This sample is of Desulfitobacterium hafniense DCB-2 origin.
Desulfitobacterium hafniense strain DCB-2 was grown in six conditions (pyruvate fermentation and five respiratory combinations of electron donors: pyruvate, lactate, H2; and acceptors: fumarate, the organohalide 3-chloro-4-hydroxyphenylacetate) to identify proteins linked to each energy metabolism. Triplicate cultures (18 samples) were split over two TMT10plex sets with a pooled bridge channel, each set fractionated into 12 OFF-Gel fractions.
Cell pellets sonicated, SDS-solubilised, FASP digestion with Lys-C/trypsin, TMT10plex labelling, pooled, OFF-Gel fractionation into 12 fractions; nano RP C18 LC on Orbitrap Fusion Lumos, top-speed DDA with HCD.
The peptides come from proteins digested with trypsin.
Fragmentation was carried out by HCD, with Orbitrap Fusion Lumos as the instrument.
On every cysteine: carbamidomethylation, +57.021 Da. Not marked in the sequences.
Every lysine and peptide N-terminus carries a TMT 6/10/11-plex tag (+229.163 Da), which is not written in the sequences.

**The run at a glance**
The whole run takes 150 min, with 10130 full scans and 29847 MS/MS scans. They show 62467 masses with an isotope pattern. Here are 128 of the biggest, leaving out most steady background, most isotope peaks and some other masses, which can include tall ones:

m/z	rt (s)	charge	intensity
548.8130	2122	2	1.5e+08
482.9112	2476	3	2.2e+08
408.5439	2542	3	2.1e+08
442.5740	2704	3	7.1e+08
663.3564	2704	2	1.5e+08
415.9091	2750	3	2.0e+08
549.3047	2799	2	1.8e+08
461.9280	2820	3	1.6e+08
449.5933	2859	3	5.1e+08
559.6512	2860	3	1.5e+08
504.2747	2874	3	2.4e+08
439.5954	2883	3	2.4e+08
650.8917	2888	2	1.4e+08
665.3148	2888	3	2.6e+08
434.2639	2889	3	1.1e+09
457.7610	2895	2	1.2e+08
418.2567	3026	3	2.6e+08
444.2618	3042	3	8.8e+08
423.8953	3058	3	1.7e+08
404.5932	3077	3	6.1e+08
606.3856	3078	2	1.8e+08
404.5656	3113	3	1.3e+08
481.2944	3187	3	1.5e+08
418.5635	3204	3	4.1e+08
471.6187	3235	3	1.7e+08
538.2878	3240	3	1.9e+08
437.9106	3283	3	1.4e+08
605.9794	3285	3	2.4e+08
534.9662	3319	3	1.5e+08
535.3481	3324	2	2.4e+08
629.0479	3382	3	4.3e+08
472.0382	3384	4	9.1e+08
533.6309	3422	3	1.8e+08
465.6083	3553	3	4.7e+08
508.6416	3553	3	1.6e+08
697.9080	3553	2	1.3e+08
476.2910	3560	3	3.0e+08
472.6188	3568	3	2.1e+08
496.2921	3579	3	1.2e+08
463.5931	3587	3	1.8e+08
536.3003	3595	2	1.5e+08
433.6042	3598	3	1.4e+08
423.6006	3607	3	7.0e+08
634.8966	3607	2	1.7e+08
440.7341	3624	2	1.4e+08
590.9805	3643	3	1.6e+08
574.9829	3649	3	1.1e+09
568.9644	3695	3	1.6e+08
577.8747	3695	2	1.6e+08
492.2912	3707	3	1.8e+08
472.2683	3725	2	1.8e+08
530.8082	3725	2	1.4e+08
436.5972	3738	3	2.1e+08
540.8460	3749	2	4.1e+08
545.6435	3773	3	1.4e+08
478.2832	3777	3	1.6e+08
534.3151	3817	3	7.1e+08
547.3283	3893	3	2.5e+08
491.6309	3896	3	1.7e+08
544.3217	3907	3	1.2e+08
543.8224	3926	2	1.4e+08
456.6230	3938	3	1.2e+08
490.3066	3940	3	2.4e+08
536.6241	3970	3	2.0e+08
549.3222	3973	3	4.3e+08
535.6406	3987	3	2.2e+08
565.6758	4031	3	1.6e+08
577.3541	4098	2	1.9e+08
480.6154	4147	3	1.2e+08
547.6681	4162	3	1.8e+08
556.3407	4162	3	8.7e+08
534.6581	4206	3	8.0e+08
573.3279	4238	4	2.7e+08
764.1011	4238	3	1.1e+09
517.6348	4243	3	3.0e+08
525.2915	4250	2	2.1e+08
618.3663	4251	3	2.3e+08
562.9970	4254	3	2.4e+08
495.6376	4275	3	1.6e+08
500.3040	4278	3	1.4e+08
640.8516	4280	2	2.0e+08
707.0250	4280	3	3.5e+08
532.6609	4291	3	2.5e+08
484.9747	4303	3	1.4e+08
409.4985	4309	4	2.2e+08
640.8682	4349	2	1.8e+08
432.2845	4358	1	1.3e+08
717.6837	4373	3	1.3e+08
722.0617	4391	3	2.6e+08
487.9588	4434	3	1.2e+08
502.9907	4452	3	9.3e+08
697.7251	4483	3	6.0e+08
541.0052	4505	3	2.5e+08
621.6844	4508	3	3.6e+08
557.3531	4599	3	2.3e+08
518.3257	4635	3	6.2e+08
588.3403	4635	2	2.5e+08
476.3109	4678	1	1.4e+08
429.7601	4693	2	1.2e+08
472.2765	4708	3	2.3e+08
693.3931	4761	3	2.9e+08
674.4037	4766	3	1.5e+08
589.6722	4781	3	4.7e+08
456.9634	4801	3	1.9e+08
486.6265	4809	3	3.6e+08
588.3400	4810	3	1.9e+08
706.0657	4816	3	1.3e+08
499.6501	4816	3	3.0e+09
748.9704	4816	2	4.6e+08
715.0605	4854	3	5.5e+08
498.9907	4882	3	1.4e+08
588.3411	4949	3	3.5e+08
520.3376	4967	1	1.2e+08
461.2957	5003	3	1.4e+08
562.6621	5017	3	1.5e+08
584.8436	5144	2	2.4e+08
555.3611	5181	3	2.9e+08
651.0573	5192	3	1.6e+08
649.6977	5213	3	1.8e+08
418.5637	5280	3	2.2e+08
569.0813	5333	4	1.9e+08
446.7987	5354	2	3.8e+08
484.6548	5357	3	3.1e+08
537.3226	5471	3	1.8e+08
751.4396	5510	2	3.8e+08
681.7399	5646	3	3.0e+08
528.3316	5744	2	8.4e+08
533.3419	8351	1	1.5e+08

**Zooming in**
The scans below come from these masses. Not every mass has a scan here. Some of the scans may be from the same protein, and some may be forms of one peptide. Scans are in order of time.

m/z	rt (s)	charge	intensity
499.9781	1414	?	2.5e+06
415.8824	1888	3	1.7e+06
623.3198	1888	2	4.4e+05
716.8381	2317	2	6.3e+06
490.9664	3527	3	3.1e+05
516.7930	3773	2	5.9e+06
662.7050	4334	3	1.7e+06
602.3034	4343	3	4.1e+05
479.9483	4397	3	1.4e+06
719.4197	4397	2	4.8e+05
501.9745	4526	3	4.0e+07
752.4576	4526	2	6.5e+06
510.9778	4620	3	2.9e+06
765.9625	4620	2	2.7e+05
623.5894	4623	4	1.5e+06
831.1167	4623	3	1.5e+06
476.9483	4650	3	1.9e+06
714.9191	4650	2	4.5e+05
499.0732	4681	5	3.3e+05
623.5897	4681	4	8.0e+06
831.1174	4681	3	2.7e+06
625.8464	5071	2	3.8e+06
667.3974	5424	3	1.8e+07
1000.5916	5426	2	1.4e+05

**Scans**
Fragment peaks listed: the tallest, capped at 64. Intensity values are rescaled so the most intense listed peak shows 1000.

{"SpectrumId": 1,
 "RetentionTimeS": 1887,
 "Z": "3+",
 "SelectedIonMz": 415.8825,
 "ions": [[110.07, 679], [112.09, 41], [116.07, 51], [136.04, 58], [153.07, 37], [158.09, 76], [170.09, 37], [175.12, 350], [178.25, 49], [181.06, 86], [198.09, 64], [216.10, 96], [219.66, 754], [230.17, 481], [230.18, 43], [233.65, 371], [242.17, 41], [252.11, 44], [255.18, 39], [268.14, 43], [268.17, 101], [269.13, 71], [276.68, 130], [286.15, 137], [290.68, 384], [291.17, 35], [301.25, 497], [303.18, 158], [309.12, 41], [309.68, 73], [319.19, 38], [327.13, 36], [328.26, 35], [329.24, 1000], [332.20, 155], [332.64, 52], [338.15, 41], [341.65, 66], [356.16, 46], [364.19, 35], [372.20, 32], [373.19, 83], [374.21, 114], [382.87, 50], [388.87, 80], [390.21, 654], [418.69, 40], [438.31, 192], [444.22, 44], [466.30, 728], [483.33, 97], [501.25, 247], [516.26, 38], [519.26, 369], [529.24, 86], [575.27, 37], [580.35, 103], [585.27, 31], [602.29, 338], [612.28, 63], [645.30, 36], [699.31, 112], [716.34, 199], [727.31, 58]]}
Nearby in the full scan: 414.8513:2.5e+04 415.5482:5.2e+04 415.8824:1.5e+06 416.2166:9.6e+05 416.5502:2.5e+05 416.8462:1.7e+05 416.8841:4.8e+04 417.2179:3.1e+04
Suggested sequence: VHNM[Oxidation]ESQR (high, 99%)
What each peak is:
* 329.24 = b1
* 466.30 = b2
* 110.07 = imm. H
* 390.21 = y3
* 301.25 = a1
* 230.17 = cleaved tag
* 290.68 = b3++
* 233.65 = b2++
* 519.26 = y4
* 175.12 = y1
* 602.29 = y5-CH4SO
* 501.25 = y4-H2O
* 716.34 = y6-CH4SO
* 438.31 = a2
* 303.18 = y2
* 286.15 = y2-NH3
* 580.35 = b3
* 216.10 = internal SQ
* 373.19 = y3-NH3
* 158.09 = y1-NH3
* 198.09 = internal SQ-H2O
* 252.11 = internal HN
* 112.09 = imm. R-NH3
* 364.19 = b4++
* 372.20 = y3-H2O

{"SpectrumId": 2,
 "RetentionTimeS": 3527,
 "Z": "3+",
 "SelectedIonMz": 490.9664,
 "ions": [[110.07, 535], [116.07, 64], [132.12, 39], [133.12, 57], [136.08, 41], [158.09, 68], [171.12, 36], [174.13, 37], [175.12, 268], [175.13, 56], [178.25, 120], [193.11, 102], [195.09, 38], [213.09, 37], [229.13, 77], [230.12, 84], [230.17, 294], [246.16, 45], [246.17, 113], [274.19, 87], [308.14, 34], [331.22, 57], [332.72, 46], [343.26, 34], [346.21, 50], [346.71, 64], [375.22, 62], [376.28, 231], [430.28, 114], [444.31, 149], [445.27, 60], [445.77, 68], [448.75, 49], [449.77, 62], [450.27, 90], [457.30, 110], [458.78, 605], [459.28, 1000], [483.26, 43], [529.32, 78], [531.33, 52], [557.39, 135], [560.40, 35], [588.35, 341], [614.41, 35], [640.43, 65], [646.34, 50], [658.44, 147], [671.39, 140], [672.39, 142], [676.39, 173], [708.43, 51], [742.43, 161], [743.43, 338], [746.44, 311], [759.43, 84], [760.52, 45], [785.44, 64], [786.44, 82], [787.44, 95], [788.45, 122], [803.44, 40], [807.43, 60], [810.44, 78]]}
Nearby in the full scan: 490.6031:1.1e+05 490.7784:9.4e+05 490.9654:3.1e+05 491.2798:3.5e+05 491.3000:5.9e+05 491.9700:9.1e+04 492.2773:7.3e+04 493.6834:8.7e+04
Suggested sequence: TLITHGQDK (high, 99%)
What each peak is:
* 110.07 = imm. H
* 230.17 = cleaved tag
* 376.28 = y1
* 676.39 = y4
* 444.31 = b2
* 658.44 = b4
* 557.39 = b3
* 640.43 = b4-H2O
* 331.22 = b1
* 448.75 = y6-H2O++
* 246.16 = y2++

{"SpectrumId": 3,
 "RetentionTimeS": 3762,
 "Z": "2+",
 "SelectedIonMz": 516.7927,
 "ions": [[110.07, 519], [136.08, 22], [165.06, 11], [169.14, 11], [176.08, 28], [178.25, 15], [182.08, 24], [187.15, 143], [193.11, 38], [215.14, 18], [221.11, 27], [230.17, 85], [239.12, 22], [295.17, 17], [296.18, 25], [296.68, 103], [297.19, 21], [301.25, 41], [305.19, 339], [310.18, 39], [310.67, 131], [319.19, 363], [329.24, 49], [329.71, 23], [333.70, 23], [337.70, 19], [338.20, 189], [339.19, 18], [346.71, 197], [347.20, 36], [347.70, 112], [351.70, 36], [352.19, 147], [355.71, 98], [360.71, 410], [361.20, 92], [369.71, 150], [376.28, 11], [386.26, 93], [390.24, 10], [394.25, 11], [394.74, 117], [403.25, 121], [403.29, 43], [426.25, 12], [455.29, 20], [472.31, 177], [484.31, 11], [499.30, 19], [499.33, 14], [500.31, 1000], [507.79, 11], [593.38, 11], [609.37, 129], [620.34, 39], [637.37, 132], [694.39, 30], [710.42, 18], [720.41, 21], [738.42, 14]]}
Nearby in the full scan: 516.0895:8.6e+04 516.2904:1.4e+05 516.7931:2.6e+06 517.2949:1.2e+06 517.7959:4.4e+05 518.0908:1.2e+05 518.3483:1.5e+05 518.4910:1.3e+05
Suggested sequence: VGNHTIY (fairly high, 95%)
What each peak is:
* 500.31 = b3
* 110.07 = imm. H
* 360.71 = b5-H2O++
* 319.19 = b4++
* 472.31 = a3
* 369.71 = b5++
* 187.15 = internal TI-CO
* 637.37 = b4
* 310.67 = b4-NH3++
* 609.37 = a4
* 386.26 = b2
* 361.20 = b5-NH3++
* 230.17 = cleaved tag
* 329.24 = b1
* 301.25 = a1
* 310.18 = b4-H2O++
* 620.34 = b4-NH3
* 221.11 = internal HT-H2O
* 182.08 = y1
* 136.08 = imm. Y
* 239.12 = internal HT
* 720.41 = b5-H2O
* 215.14 = internal TI
* 710.42 = a5
* 295.17 = y2
* 738.42 = b5
* 426.25 = b6++
* 507.79 = p-H2O++

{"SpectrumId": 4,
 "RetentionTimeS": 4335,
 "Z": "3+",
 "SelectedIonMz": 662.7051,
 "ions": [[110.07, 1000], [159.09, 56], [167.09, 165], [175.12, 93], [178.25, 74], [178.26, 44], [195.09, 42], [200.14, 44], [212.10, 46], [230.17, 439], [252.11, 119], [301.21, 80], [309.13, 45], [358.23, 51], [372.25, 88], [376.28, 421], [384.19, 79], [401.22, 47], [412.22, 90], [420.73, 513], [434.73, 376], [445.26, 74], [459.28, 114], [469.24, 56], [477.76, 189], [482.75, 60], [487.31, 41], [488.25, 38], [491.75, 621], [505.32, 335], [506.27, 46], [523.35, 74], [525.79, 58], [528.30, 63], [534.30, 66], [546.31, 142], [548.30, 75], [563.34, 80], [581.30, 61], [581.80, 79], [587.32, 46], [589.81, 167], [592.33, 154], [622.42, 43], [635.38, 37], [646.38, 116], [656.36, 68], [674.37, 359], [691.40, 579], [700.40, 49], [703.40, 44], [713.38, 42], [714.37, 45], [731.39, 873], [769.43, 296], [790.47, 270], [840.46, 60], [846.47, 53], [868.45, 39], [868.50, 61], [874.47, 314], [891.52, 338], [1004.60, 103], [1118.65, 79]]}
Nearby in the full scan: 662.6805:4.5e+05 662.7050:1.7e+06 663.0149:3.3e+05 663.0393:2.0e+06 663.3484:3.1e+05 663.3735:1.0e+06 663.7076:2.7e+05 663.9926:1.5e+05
Suggested sequence: AASSQGHNITVWEK (high, 99%)
What each peak is:
* 110.07 = imm. H
* 731.39 = b6
* 491.75 = b8++
* 691.40 = y3
* 230.17 = cleaved tag
* 376.28 = y1
* 434.73 = b7++
* 674.37 = b5
* 891.52 = y5
* 505.32 = y2
* 790.47 = y4
* 589.81 = b10-H2O++
* 167.09 = internal GH-CO
* 546.31 = b4
* 252.11 = internal HN
* 646.38 = a5
* 459.28 = b3
* 1004.60 = y6
* 372.25 = b2
* 301.21 = b1
* 1118.65 = y7
* 548.30 = b9++
* 656.36 = b5-H2O
* 528.30 = b4-H2O
* 840.46 = a7
* 482.75 = b8-H2O++
* 159.09 = imm. W
* 714.37 = b6-NH3
* 309.13 = internal GHN
* 703.40 = a6
* 195.09 = internal GH
* 713.38 = b6-H2O
* 487.31 = y2-H2O
* 868.45 = b7

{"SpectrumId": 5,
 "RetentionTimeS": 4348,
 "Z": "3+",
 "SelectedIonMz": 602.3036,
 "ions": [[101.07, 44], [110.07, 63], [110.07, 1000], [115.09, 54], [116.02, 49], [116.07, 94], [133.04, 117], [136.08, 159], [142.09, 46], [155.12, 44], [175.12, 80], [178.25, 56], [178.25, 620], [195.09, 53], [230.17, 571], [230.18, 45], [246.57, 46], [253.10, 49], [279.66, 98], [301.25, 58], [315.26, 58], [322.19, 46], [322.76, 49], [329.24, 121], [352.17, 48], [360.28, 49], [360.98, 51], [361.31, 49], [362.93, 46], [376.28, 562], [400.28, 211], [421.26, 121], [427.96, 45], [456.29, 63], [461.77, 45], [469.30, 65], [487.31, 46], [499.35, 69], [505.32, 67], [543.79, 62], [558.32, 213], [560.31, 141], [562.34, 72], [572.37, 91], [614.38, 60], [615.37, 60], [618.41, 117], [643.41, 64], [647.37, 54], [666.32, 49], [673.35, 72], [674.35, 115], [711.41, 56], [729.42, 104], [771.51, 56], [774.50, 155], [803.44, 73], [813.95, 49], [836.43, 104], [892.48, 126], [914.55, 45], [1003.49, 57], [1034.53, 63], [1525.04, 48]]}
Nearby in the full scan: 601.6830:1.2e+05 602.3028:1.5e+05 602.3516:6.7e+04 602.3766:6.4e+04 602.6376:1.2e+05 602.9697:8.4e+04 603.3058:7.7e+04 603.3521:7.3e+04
Suggested sequence: VACNQGCLDHVFR (high, 99%)
What each peak is:
* 110.07 = imm. H
* 230.17 = cleaved tag
* 558.32 = y4
* 400.28 = b2
* 560.31 = b3
* 329.24 = b1
* 421.26 = y3
* 133.04 = imm. C(cam)
* 674.35 = b4
* 279.66 = y4++
* 175.12 = y1
* 673.35 = y5
* 301.25 = a1
* 1003.49 = y8
* 352.17 = internal DHV
* 322.19 = y2
* 101.07 = imm. Q

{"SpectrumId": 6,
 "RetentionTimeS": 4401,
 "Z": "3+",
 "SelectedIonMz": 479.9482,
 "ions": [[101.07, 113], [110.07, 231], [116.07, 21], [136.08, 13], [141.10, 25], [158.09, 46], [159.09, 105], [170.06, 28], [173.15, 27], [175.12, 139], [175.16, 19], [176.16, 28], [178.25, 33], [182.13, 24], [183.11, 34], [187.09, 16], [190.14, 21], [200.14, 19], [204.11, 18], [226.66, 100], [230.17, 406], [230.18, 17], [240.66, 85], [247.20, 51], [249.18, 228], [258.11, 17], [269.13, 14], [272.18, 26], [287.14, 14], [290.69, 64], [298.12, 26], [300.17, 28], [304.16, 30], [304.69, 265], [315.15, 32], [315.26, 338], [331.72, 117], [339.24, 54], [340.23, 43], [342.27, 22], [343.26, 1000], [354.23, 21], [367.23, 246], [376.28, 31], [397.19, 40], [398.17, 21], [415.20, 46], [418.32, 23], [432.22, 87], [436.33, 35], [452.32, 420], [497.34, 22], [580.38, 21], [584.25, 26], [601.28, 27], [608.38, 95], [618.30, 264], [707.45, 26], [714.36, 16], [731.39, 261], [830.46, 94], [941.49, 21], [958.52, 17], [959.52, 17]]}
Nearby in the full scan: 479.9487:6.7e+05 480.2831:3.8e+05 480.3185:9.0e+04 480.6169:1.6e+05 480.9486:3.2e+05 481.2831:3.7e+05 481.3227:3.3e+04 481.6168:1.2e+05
Suggested sequence: IHQVLWQER (high, 99%)
What each peak is:
* 343.26 = b1
* 452.32 = a2
* 230.17 = cleaved tag
* 315.26 = a1
* 304.69 = b3++
* 618.30 = y4
* 731.39 = y5
* 110.07 = imm. H
* 175.12 = y1
* 101.07 = imm. Q
* 159.09 = imm. W
* 608.38 = b3
* 830.46 = y6
* 432.22 = y3
* 240.66 = b2++
* 158.09 = y1-NH3
* 415.20 = y3-NH3
* 315.15 = internal WQ
* 304.16 = y2
* 300.17 = internal LW
* 601.28 = y4-NH3
* 707.45 = b4
* 272.18 = internal LW-CO
* 580.38 = a3
* 941.49 = y7-NH3
* 354.23 = b4++
* 258.11 = internal QE
* 959.52 = y7 isotope
* 958.52 = y7
* 714.36 = y5-NH3
* 287.14 = y2-NH3

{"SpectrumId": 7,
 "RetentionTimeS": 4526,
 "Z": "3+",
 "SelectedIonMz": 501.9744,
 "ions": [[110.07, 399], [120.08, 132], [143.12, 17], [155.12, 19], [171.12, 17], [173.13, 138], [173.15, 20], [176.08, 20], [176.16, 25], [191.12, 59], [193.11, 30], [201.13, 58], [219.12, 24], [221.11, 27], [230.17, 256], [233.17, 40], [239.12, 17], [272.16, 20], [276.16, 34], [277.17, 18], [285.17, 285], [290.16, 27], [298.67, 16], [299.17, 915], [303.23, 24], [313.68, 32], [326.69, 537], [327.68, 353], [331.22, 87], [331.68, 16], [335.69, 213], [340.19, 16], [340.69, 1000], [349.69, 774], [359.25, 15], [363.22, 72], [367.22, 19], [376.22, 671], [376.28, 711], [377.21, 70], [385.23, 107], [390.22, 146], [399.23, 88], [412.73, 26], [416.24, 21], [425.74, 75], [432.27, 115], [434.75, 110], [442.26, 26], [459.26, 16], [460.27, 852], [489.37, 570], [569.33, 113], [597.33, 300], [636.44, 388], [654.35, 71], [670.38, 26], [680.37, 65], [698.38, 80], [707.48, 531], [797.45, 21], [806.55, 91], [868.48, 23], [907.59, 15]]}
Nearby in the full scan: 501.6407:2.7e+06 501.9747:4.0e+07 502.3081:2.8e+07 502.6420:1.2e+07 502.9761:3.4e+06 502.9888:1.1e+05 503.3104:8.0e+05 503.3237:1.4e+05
Suggested sequence: TEHTVAFLK (high, 99%)
What each peak is:
* 340.69 = b4-H2O++
* 299.17 = b3++
* 460.27 = b2
* 349.69 = b4++
* 376.28 = y1
* 489.37 = y2
* 707.48 = y4
* 110.07 = imm. H
* 636.44 = y3
* 597.33 = b3
* 230.17 = cleaved tag
* 390.22 = b5-H2O++
* 173.13 = internal TV-CO
* 120.08 = imm. F
* 432.27 = a2
* 569.33 = a3
* 434.75 = b6++
* 806.55 = y5
* 399.23 = b5++
* 331.22 = b1
* 698.38 = b4
* 425.74 = b6-H2O++
* 680.37 = b4-H2O
* 191.12 = internal AF-CO
* 201.13 = internal TV
* 290.16 = b3-H2O++
* 221.11 = internal HT-H2O
* 670.38 = a4
* 442.26 = b2-H2O
* 219.12 = internal AF
* 303.23 = a1
* 868.48 = b6
* 797.45 = b5
* 272.16 = internal TVA
* 239.12 = internal HT
* 171.12 = internal VA
* 143.12 = internal VA-CO
* 907.59 = y6
* 359.25 = y1-NH3

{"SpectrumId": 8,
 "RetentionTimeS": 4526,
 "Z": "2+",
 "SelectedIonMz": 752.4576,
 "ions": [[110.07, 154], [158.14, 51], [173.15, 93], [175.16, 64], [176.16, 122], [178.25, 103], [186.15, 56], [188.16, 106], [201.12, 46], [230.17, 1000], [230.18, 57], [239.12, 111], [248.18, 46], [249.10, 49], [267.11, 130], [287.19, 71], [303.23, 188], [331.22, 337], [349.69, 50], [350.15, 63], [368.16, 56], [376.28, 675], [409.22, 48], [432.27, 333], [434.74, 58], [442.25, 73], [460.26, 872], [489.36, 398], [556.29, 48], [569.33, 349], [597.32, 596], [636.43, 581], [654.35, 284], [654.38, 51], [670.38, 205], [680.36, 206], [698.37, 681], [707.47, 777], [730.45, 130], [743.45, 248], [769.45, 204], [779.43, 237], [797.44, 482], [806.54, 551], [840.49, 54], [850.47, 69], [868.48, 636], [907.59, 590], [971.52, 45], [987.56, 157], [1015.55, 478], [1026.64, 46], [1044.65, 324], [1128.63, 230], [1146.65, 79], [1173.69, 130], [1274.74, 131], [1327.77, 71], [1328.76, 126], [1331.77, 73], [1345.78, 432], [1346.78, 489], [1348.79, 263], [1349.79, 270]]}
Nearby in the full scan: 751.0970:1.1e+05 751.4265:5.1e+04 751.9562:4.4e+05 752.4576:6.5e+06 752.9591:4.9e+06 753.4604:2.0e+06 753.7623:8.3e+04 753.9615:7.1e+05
Same neutral mass as scan 7, at another charge and at about the same time. Shared peaks include scan 7's b6, b6++, y1, y2, y3, y4, y5 and y6.
Suggested sequence: TEHTVAFLK (high, 99%)
What each peak is:
* 230.17 = cleaved tag
* 460.26 = b2
* 707.47 = y4
* 698.37 = b4
* 376.28 = y1
* 868.48 = b6
* 597.32 = b3
* 907.59 = y6
* 636.43 = y3
* 806.54 = y5
* 797.44 = b5
* 1015.55 = b7
* 489.36 = y2
* 569.33 = a3
* 331.22 = b1
* 432.27 = a2
* 1044.65 = y7
* 743.45 = p-H2O++
* 779.43 = b5-H2O
* 1128.63 = b8
* 680.36 = b4-H2O
* 670.38 = a4
* 769.45 = a5
* 303.23 = a1
* 987.56 = a7
* 110.07 = imm. H
* 1173.69 = y8
* 267.11 = internal EH
* 239.12 = internal HT
* 442.25 = b2-H2O
* 850.47 = b6-H2O
* 350.15 = internal EHT-H2O
* 434.74 = b6++
* 368.16 = internal EHT
* 840.49 = a6
* 349.69 = b4++
* 249.10 = internal EH-H2O
* 409.22 = internal HTVA
* 1026.64 = y7-H2O
* 201.12 = internal TV

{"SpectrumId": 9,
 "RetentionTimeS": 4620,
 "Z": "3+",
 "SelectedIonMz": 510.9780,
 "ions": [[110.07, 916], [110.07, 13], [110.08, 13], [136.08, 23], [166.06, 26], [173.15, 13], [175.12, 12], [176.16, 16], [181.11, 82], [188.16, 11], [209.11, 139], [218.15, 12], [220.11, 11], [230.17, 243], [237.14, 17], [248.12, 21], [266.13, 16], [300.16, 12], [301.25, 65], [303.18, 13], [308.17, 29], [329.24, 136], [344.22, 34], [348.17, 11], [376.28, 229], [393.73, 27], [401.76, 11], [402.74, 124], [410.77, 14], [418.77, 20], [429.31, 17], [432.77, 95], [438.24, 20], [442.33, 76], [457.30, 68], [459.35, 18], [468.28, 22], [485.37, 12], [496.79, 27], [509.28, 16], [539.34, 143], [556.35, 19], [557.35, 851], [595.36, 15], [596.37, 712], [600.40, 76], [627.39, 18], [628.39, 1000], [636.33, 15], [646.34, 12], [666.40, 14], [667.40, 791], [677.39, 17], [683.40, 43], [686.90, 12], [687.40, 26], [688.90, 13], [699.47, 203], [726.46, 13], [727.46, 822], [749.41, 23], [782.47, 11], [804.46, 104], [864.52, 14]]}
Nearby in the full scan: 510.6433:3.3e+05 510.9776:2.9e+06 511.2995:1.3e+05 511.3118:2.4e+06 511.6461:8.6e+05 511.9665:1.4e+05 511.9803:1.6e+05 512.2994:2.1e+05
Suggested sequence: VLDAVHAGYK (high, 99%)
What each peak is:
* 628.39 = b4
* 110.07 = imm. H
* 557.35 = b3
* 727.46 = b5
* 667.40 = y4
* 596.37 = y3
* 230.17 = cleaved tag
* 376.28 = y1
* 699.47 = a5
* 539.34 = y2
* 209.11 = internal HA
* 329.24 = b1
* 402.74 = y5++
* 804.46 = y5
* 432.77 = b6++
* 181.11 = internal HA-CO
* 600.40 = a4
* 442.33 = b2
* 301.25 = a1
* 308.17 = internal AVH
* 496.79 = b8++
* 136.08 = imm. Y
* 468.28 = b7++
* 237.14 = internal VH
* 266.13 = internal HAG
* 864.52 = b6
* 300.16 = internal LDA

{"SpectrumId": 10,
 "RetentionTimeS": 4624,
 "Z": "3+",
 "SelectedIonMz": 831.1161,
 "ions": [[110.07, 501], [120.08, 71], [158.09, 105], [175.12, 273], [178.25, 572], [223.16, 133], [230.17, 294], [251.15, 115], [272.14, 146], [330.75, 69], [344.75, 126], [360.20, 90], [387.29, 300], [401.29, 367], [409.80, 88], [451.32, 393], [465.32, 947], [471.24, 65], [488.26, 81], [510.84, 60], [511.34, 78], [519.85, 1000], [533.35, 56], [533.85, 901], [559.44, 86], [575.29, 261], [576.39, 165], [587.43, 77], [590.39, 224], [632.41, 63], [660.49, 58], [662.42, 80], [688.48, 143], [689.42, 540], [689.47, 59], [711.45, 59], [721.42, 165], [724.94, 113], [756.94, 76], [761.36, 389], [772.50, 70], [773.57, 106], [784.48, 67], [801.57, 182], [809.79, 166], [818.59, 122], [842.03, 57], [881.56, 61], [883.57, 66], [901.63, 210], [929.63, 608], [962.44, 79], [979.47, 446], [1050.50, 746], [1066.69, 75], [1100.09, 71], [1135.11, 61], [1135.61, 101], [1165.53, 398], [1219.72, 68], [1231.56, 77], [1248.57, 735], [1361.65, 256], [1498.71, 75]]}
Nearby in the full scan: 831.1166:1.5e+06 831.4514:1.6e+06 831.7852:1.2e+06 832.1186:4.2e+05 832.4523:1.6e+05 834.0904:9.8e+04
Suggested sequence: KTLQHLM[Oxidation]DAFAGESQANR (high, 99%)
What each peak is:
* 465.32 = b4++
* 533.85 = b5++
* 1050.50 = y10
* 1248.57 = y12-CH4SO
* 929.63 = b4
* 110.07 = imm. H
* 979.47 = y9
* 1165.53 = y11
* 761.36 = y7
* 401.29 = b3++
* 230.17 = cleaved tag
* 175.12 = y1
* 575.29 = y5
* 1361.65 = y13-CH4SO
* 590.39 = b6++
* 901.63 = a4
* 801.57 = b3
* 809.79 = p-CH4SO+++
* 721.42 = b8++
* 272.14 = y2-NH3
* 688.48 = b2
* 223.16 = internal HL-CO
* 344.75 = b2++
* 251.15 = internal HL
* 773.57 = a3
* 158.09 = y1-NH3
* 360.20 = y3
* 559.44 = a1
* 488.26 = y4
* 962.44 = y9-NH3
* 587.43 = b1
* 756.94 = b9++
* 1066.69 = b5
* 1498.71 = y14-CH4SO
* 120.08 = imm. F
* 471.24 = y4-NH3
* 660.49 = a2

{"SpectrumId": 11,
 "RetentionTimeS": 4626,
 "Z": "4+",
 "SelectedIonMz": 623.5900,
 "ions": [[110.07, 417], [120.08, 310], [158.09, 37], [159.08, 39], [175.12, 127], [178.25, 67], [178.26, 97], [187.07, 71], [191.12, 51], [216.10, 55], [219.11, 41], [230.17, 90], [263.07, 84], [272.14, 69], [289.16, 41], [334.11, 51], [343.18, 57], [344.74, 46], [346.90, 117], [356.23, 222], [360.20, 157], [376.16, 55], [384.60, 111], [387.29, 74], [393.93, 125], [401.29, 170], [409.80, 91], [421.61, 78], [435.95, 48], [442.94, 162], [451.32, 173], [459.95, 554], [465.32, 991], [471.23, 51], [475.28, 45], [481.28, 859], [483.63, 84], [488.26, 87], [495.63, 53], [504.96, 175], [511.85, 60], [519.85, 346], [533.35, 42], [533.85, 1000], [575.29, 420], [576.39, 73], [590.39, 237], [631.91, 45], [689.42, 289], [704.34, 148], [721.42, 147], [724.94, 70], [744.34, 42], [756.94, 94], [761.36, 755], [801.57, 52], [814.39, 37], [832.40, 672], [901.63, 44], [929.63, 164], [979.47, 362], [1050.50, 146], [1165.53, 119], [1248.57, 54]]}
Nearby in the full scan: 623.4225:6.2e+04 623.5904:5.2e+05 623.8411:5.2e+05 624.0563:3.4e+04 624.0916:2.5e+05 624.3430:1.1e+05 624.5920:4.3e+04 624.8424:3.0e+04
Same neutral mass as scan 10, at another charge and at about the same time. The peaks in common include that scan's y1, y3, y4, y5, y7, y9, y10 and y11.
Suggested sequence: KTLQHLM[Oxidation]DAFAGESQANR (high, 99%)
What each peak is:
* 533.85 = b5++
* 465.32 = b4++
* 481.28 = b8+++
* 761.36 = y7
* 832.40 = y8
* 575.29 = y5
* 110.07 = imm. H
* 979.47 = y9
* 120.08 = imm. F
* 590.39 = b6++
* 356.23 = b5+++
* 504.96 = b9+++
* 401.29 = b3++
* 929.63 = b4
* 442.94 = b7+++
* 360.20 = y3
* 704.34 = y6
* 721.42 = b8++
* 1050.50 = y10
* 175.12 = y1
* 393.93 = b6+++
* 1165.53 = y11
* 756.94 = b9++
* 230.17 = cleaved tag
* 488.26 = y4
* 263.07 = internal M[Oxidation]D
* 187.07 = internal DA
* 272.14 = y2-NH3
* 343.18 = y3-NH3
* 216.10 = internal SQ
* 376.16 = internal LM[Oxidation]D
* 1248.57 = y12-CH4SO
* 801.57 = b3
* 471.23 = y4-NH3
* 334.11 = internal M[Oxidation]DA
* 191.12 = internal AF-CO
* 344.74 = b2++
* 901.63 = a4
* 744.34 = y7-NH3
* 219.11 = internal AF
* 289.16 = y2
* 159.08 = internal DA-CO
* 158.09 = y1-NH3
* 814.39 = y8-H2O

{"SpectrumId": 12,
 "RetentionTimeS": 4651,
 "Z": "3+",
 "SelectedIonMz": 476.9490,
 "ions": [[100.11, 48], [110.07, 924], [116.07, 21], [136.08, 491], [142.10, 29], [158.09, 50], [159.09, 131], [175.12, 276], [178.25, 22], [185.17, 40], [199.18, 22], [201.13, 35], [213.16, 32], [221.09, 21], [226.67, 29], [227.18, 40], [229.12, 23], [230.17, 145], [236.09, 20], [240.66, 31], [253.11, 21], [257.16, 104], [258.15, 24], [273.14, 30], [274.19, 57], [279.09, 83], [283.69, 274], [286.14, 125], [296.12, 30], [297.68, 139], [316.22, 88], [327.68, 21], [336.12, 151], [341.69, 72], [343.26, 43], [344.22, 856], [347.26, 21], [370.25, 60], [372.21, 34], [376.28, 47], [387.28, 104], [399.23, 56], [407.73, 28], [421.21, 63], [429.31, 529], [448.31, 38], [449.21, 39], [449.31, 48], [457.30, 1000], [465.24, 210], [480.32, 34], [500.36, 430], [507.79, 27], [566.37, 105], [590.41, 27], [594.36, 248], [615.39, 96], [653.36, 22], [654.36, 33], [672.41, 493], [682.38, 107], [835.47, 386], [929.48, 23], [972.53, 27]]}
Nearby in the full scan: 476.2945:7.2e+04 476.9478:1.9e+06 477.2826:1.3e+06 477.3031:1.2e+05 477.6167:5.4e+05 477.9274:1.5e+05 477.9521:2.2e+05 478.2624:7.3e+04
Suggested sequence: NIHYGDILVR (high, 99%)
What each peak is:
* 457.30 = b2
* 110.07 = imm. H
* 344.22 = b1
* 429.31 = a2
* 672.41 = y6
* 136.08 = imm. Y
* 500.36 = y4
* 835.47 = y7
* 175.12 = y1
* 594.36 = b3
* 465.24 = b6++
* 336.12 = internal YGD
* 230.17 = cleaved tag
* 297.68 = b3++
* 286.14 = internal GDI
* 566.37 = a3
* 257.16 = y2-NH3
* 387.28 = y3
* 615.39 = y5
* 316.22 = a1
* 370.25 = y3-NH3
* 274.19 = y2
* 399.23 = internal GDIL
* 158.09 = y1-NH3
* 227.18 = internal IL
* 185.17 = internal LV-CO
* 449.21 = internal YGDI
* 201.13 = internal DI-CO
* 213.16 = internal LV
* 407.73 = b5++
* 972.53 = y8
* 229.12 = internal DI
* 929.48 = b6
* 199.18 = internal IL-CO
* 221.09 = internal YG

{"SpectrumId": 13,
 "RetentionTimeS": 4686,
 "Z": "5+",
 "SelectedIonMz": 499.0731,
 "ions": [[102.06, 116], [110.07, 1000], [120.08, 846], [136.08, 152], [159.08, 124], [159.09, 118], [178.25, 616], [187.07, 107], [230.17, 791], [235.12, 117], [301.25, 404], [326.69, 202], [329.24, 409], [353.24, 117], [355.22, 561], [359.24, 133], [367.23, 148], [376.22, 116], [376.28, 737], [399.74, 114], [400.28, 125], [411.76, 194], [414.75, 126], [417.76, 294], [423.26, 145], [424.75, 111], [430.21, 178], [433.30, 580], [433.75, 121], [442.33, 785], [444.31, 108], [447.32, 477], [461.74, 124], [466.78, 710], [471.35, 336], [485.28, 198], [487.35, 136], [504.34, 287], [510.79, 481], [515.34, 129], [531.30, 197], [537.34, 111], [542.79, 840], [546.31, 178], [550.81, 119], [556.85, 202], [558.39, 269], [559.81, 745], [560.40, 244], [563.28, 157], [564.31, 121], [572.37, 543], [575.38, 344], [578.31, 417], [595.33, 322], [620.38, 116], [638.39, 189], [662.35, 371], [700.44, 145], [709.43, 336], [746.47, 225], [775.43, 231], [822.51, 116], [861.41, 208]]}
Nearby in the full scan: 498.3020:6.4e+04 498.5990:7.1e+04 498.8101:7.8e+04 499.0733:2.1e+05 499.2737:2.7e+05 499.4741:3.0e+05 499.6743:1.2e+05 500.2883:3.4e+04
Suggested sequence: TLQHLM[Oxidation]DAFAGESQANRK (high, 99%)
What each peak is:
* 110.07 = imm. H
* 120.08 = imm. F
* 542.79 = b7++
* 230.17 = cleaved tag
* 559.81 = y8++
* 376.28 = y1
* 466.78 = y6++
* 355.22 = b4++
* 572.37 = b3
* 578.31 = b8++
* 709.43 = b4
* 595.33 = y9++
* 485.28 = b6++
* 531.30 = y7++
* 411.76 = b5++
* 423.26 = y5++
* 700.44 = y4-NH3
* 359.24 = y4++
* 414.75 = y5-NH3++
* 159.08 = internal DA-CO
* 550.81 = y8-H2O++
* 822.51 = b5
* 102.06 = imm. E
* 444.31 = b2
* 187.07 = internal DA

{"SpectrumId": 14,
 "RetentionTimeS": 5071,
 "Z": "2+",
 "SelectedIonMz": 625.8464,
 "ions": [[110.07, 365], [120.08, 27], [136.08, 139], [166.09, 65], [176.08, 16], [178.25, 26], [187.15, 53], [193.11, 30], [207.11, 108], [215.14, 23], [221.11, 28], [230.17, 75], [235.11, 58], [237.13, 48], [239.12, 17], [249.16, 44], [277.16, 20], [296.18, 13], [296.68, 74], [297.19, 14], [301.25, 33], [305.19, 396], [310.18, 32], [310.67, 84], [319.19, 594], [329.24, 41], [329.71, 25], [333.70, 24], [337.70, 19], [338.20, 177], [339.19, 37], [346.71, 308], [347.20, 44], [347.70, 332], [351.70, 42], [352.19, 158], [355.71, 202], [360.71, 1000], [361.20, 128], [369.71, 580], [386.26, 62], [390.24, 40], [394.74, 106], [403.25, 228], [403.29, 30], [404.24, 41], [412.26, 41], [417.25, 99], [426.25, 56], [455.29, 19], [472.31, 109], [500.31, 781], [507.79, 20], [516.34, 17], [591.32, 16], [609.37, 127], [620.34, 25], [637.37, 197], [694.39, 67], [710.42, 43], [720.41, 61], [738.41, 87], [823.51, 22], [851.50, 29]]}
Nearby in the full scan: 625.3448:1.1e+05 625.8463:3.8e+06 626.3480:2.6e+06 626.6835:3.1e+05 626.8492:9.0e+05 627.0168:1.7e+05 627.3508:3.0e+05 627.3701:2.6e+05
Compared with scan 3, this peptide measures about 218.11 Da heavier. Recurring here: that scan's b1, b2, b3, b4, b4++, b5, b5++ and b6++.
Suggested sequence: VGNHTIYAF (high, 99%)
What each peak is:
* 360.71 = b5-H2O++
* 500.31 = b3
* 319.19 = b4++
* 369.71 = b5++
* 110.07 = imm. H
* 637.37 = b4
* 136.08 = imm. Y
* 361.20 = b5-NH3++
* 609.37 = a4
* 472.31 = a3
* 207.11 = internal YA-CO
* 417.25 = b6-H2O++
* 738.41 = b5
* 310.67 = b4-NH3++
* 230.17 = cleaved tag
* 166.09 = y1
* 386.26 = b2
* 720.41 = b5-H2O
* 235.11 = internal YA
* 426.25 = b6++
* 187.15 = internal TI-CO
* 237.13 = y2
* 249.16 = internal IY-CO
* 710.42 = a5
* 329.24 = b1
* 301.25 = a1
* 310.18 = b4-H2O++
* 851.50 = b6
* 221.11 = internal HT-H2O
* 120.08 = imm. F
* 620.34 = b4-NH3
* 215.14 = internal TI
* 823.51 = a6
* 507.79 = b7++
* 277.16 = internal IY
* 239.12 = internal HT

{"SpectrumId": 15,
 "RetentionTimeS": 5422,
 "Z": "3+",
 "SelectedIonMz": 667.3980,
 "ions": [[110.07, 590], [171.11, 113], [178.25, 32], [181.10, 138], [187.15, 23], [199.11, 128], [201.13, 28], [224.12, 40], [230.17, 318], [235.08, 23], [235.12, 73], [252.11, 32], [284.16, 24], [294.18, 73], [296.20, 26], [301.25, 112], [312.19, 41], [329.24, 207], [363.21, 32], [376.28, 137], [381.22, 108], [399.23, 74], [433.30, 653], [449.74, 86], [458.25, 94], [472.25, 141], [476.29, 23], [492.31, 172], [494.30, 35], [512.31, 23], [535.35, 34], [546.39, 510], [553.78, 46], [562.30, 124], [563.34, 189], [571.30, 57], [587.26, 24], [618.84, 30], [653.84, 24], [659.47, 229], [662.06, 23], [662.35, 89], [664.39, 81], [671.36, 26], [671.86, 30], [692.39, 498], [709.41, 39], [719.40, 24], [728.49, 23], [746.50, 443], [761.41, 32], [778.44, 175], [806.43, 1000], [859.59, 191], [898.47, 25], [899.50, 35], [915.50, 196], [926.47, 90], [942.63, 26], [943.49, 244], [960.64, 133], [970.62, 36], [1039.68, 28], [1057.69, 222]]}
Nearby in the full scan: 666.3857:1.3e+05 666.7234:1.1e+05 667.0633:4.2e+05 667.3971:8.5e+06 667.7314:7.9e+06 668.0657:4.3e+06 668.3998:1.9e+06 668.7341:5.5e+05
Suggested sequence: VYAENHPTLSLLGK (high, 99%)
What each peak is:
* 806.43 = b5
* 433.30 = y2
* 110.07 = imm. H
* 546.39 = y3
* 692.39 = b4
* 746.50 = y5
* 230.17 = cleaved tag
* 943.49 = b6
* 659.47 = y4
* 1057.69 = y8
* 329.24 = b1
* 915.50 = a6
* 859.59 = y6
* 563.34 = b3
* 778.44 = a5
* 492.31 = b2
* 472.25 = b6++
* 181.10 = internal PT-H2O
* 376.28 = y1
* 960.64 = y7
* 199.11 = internal PT
* 562.30 = b8-H2O++
* 171.11 = internal LG
* 301.25 = a1
* 926.47 = b6-NH3
* 662.35 = b10-H2O++
* 664.39 = a4
* 399.23 = internal PTLS
* 235.12 = internal HP
* 294.18 = internal PTL-H2O
* 571.30 = b8++
* 312.19 = internal PTL
* 224.12 = internal NH-CO
* 535.35 = a3
* 252.11 = internal NH
* 618.84 = b9-H2O++
* 671.86 = b10++ isotope
* 1039.68 = y8-H2O
* 201.13 = internal LS
* 671.36 = b10++
* 942.63 = y7-H2O
* 512.31 = internal PTLSL
* 728.49 = y5-H2O

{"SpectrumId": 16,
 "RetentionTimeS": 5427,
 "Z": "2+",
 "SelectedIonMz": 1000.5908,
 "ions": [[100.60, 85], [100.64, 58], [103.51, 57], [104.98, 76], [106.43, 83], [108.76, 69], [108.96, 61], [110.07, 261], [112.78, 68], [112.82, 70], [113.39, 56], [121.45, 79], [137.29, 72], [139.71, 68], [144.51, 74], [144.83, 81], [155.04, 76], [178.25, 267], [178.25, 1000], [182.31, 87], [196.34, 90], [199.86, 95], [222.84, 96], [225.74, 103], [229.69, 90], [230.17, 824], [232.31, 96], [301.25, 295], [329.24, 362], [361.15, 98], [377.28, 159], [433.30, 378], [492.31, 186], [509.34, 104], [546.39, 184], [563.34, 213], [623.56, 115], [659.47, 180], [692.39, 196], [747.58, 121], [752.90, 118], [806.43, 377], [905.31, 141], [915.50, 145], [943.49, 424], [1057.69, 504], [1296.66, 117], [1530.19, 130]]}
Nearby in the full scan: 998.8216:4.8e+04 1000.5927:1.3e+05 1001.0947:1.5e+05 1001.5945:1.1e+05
Same neutral mass as scan 15, at another charge and at about the same time. The peaks in common include that scan's b3, b4, b5, b6, y2, y3, y4 and y8.
Suggested sequence: VYAENHPTLSLLGK (high, 99%)
What each peak is:
* 230.17 = cleaved tag
* 1057.69 = y8
* 943.49 = b6
* 433.30 = y2
* 806.43 = b5
* 329.24 = b1
* 301.25 = a1
* 110.07 = imm. H
* 563.34 = b3
* 692.39 = b4
* 492.31 = b2
* 546.39 = y3
* 659.47 = y4
* 915.50 = a6

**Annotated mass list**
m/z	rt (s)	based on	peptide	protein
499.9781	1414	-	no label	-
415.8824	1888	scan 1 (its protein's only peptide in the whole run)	VHNM[Oxidation]ESQR	SAF domain protein (B8G2E2) (rests on one peptide)
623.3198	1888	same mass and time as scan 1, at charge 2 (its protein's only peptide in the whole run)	VHNM[Oxidation]ESQR	SAF domain protein (B8G2E2) (rests on one peptide)
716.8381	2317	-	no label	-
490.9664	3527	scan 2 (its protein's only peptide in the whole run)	TLITHGQDK	RNA-directed DNA polymerase (B8FP60) (rests on one peptide)
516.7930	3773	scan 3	VGNHTIY	Prokaryotic membrane lipoprotein lipid attachment site profile (B8G0S2)
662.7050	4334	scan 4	AASSQGHNITVWEK	NADH:flavin oxidoreductase/NADH oxidase (B8FWN9)
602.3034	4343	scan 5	VACNQGCLDHVFR	NADH:flavin oxidoreductase/NADH oxidase (B8FWN9)
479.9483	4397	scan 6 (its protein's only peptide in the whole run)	IHQVLWQER	VWA containing CoxE family protein (B8FWH3) (rests on one peptide)
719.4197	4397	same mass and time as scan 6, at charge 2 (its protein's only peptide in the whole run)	IHQVLWQER	VWA containing CoxE family protein (B8FWH3) (rests on one peptide)
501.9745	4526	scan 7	TEHTVAFLK	Prokaryotic membrane lipoprotein lipid attachment site profile (B8G0S2)
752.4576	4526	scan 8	TEHTVAFLK	Prokaryotic membrane lipoprotein lipid attachment site profile (B8G0S2)
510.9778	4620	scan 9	VLDAVHAGYK	NADH:flavin oxidoreductase/NADH oxidase (B8FWN9)
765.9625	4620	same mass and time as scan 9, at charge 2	VLDAVHAGYK	NADH:flavin oxidoreductase/NADH oxidase (B8FWN9)
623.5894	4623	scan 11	KTLQHLM[Oxidation]DAFAGESQANR	Rubrerythrin (B8FT92)
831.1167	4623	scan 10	KTLQHLM[Oxidation]DAFAGESQANR	Rubrerythrin (B8FT92)
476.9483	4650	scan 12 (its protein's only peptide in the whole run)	NIHYGDILVR	Restriction modification system DNA specificity domain protein (B8FSH6) (rests on one peptide)
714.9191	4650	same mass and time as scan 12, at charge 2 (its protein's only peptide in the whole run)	NIHYGDILVR	Restriction modification system DNA specificity domain protein (B8FSH6) (rests on one peptide)
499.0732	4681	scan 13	TLQHLM[Oxidation]DAFAGESQANRK	Rubrerythrin (B8FT92)
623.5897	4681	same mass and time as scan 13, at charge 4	TLQHLM[Oxidation]DAFAGESQANRK	Rubrerythrin (B8FT92)
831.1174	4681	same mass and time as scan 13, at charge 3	TLQHLM[Oxidation]DAFAGESQANRK	Rubrerythrin (B8FT92)
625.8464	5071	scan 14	VGNHTIYAF	Prokaryotic membrane lipoprotein lipid attachment site profile (B8G0S2)
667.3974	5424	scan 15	VYAENHPTLSLLGK	Prokaryotic membrane lipoprotein lipid attachment site profile (B8G0S2)
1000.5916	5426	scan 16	VYAENHPTLSLLGK	Prokaryotic membrane lipoprotein lipid attachment site profile (B8G0S2)

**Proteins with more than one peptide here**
- Scans 3, 7, 8, 14, 15 and 16: 4 peptides of Prokaryotic membrane lipoprotein lipid attachment site profile (Dhaf_0273, B8G0S2). These scans cover residues 57-65, 69-77 and 168-181 of its 301 residues.
- Scans 4, 5 and 9: 3 peptides of NADH:flavin oxidoreductase/NADH oxidase (Dhaf_4536, B8FWN9). These scans cover residues 340-352, 397-410 and 660-669 of its 682 residues.
- Scans 10, 11 and 13: 2 peptides of Rubrerythrin (Dhaf_2295, B8FT92). These scans cover residues 5-23 of its 164 residues.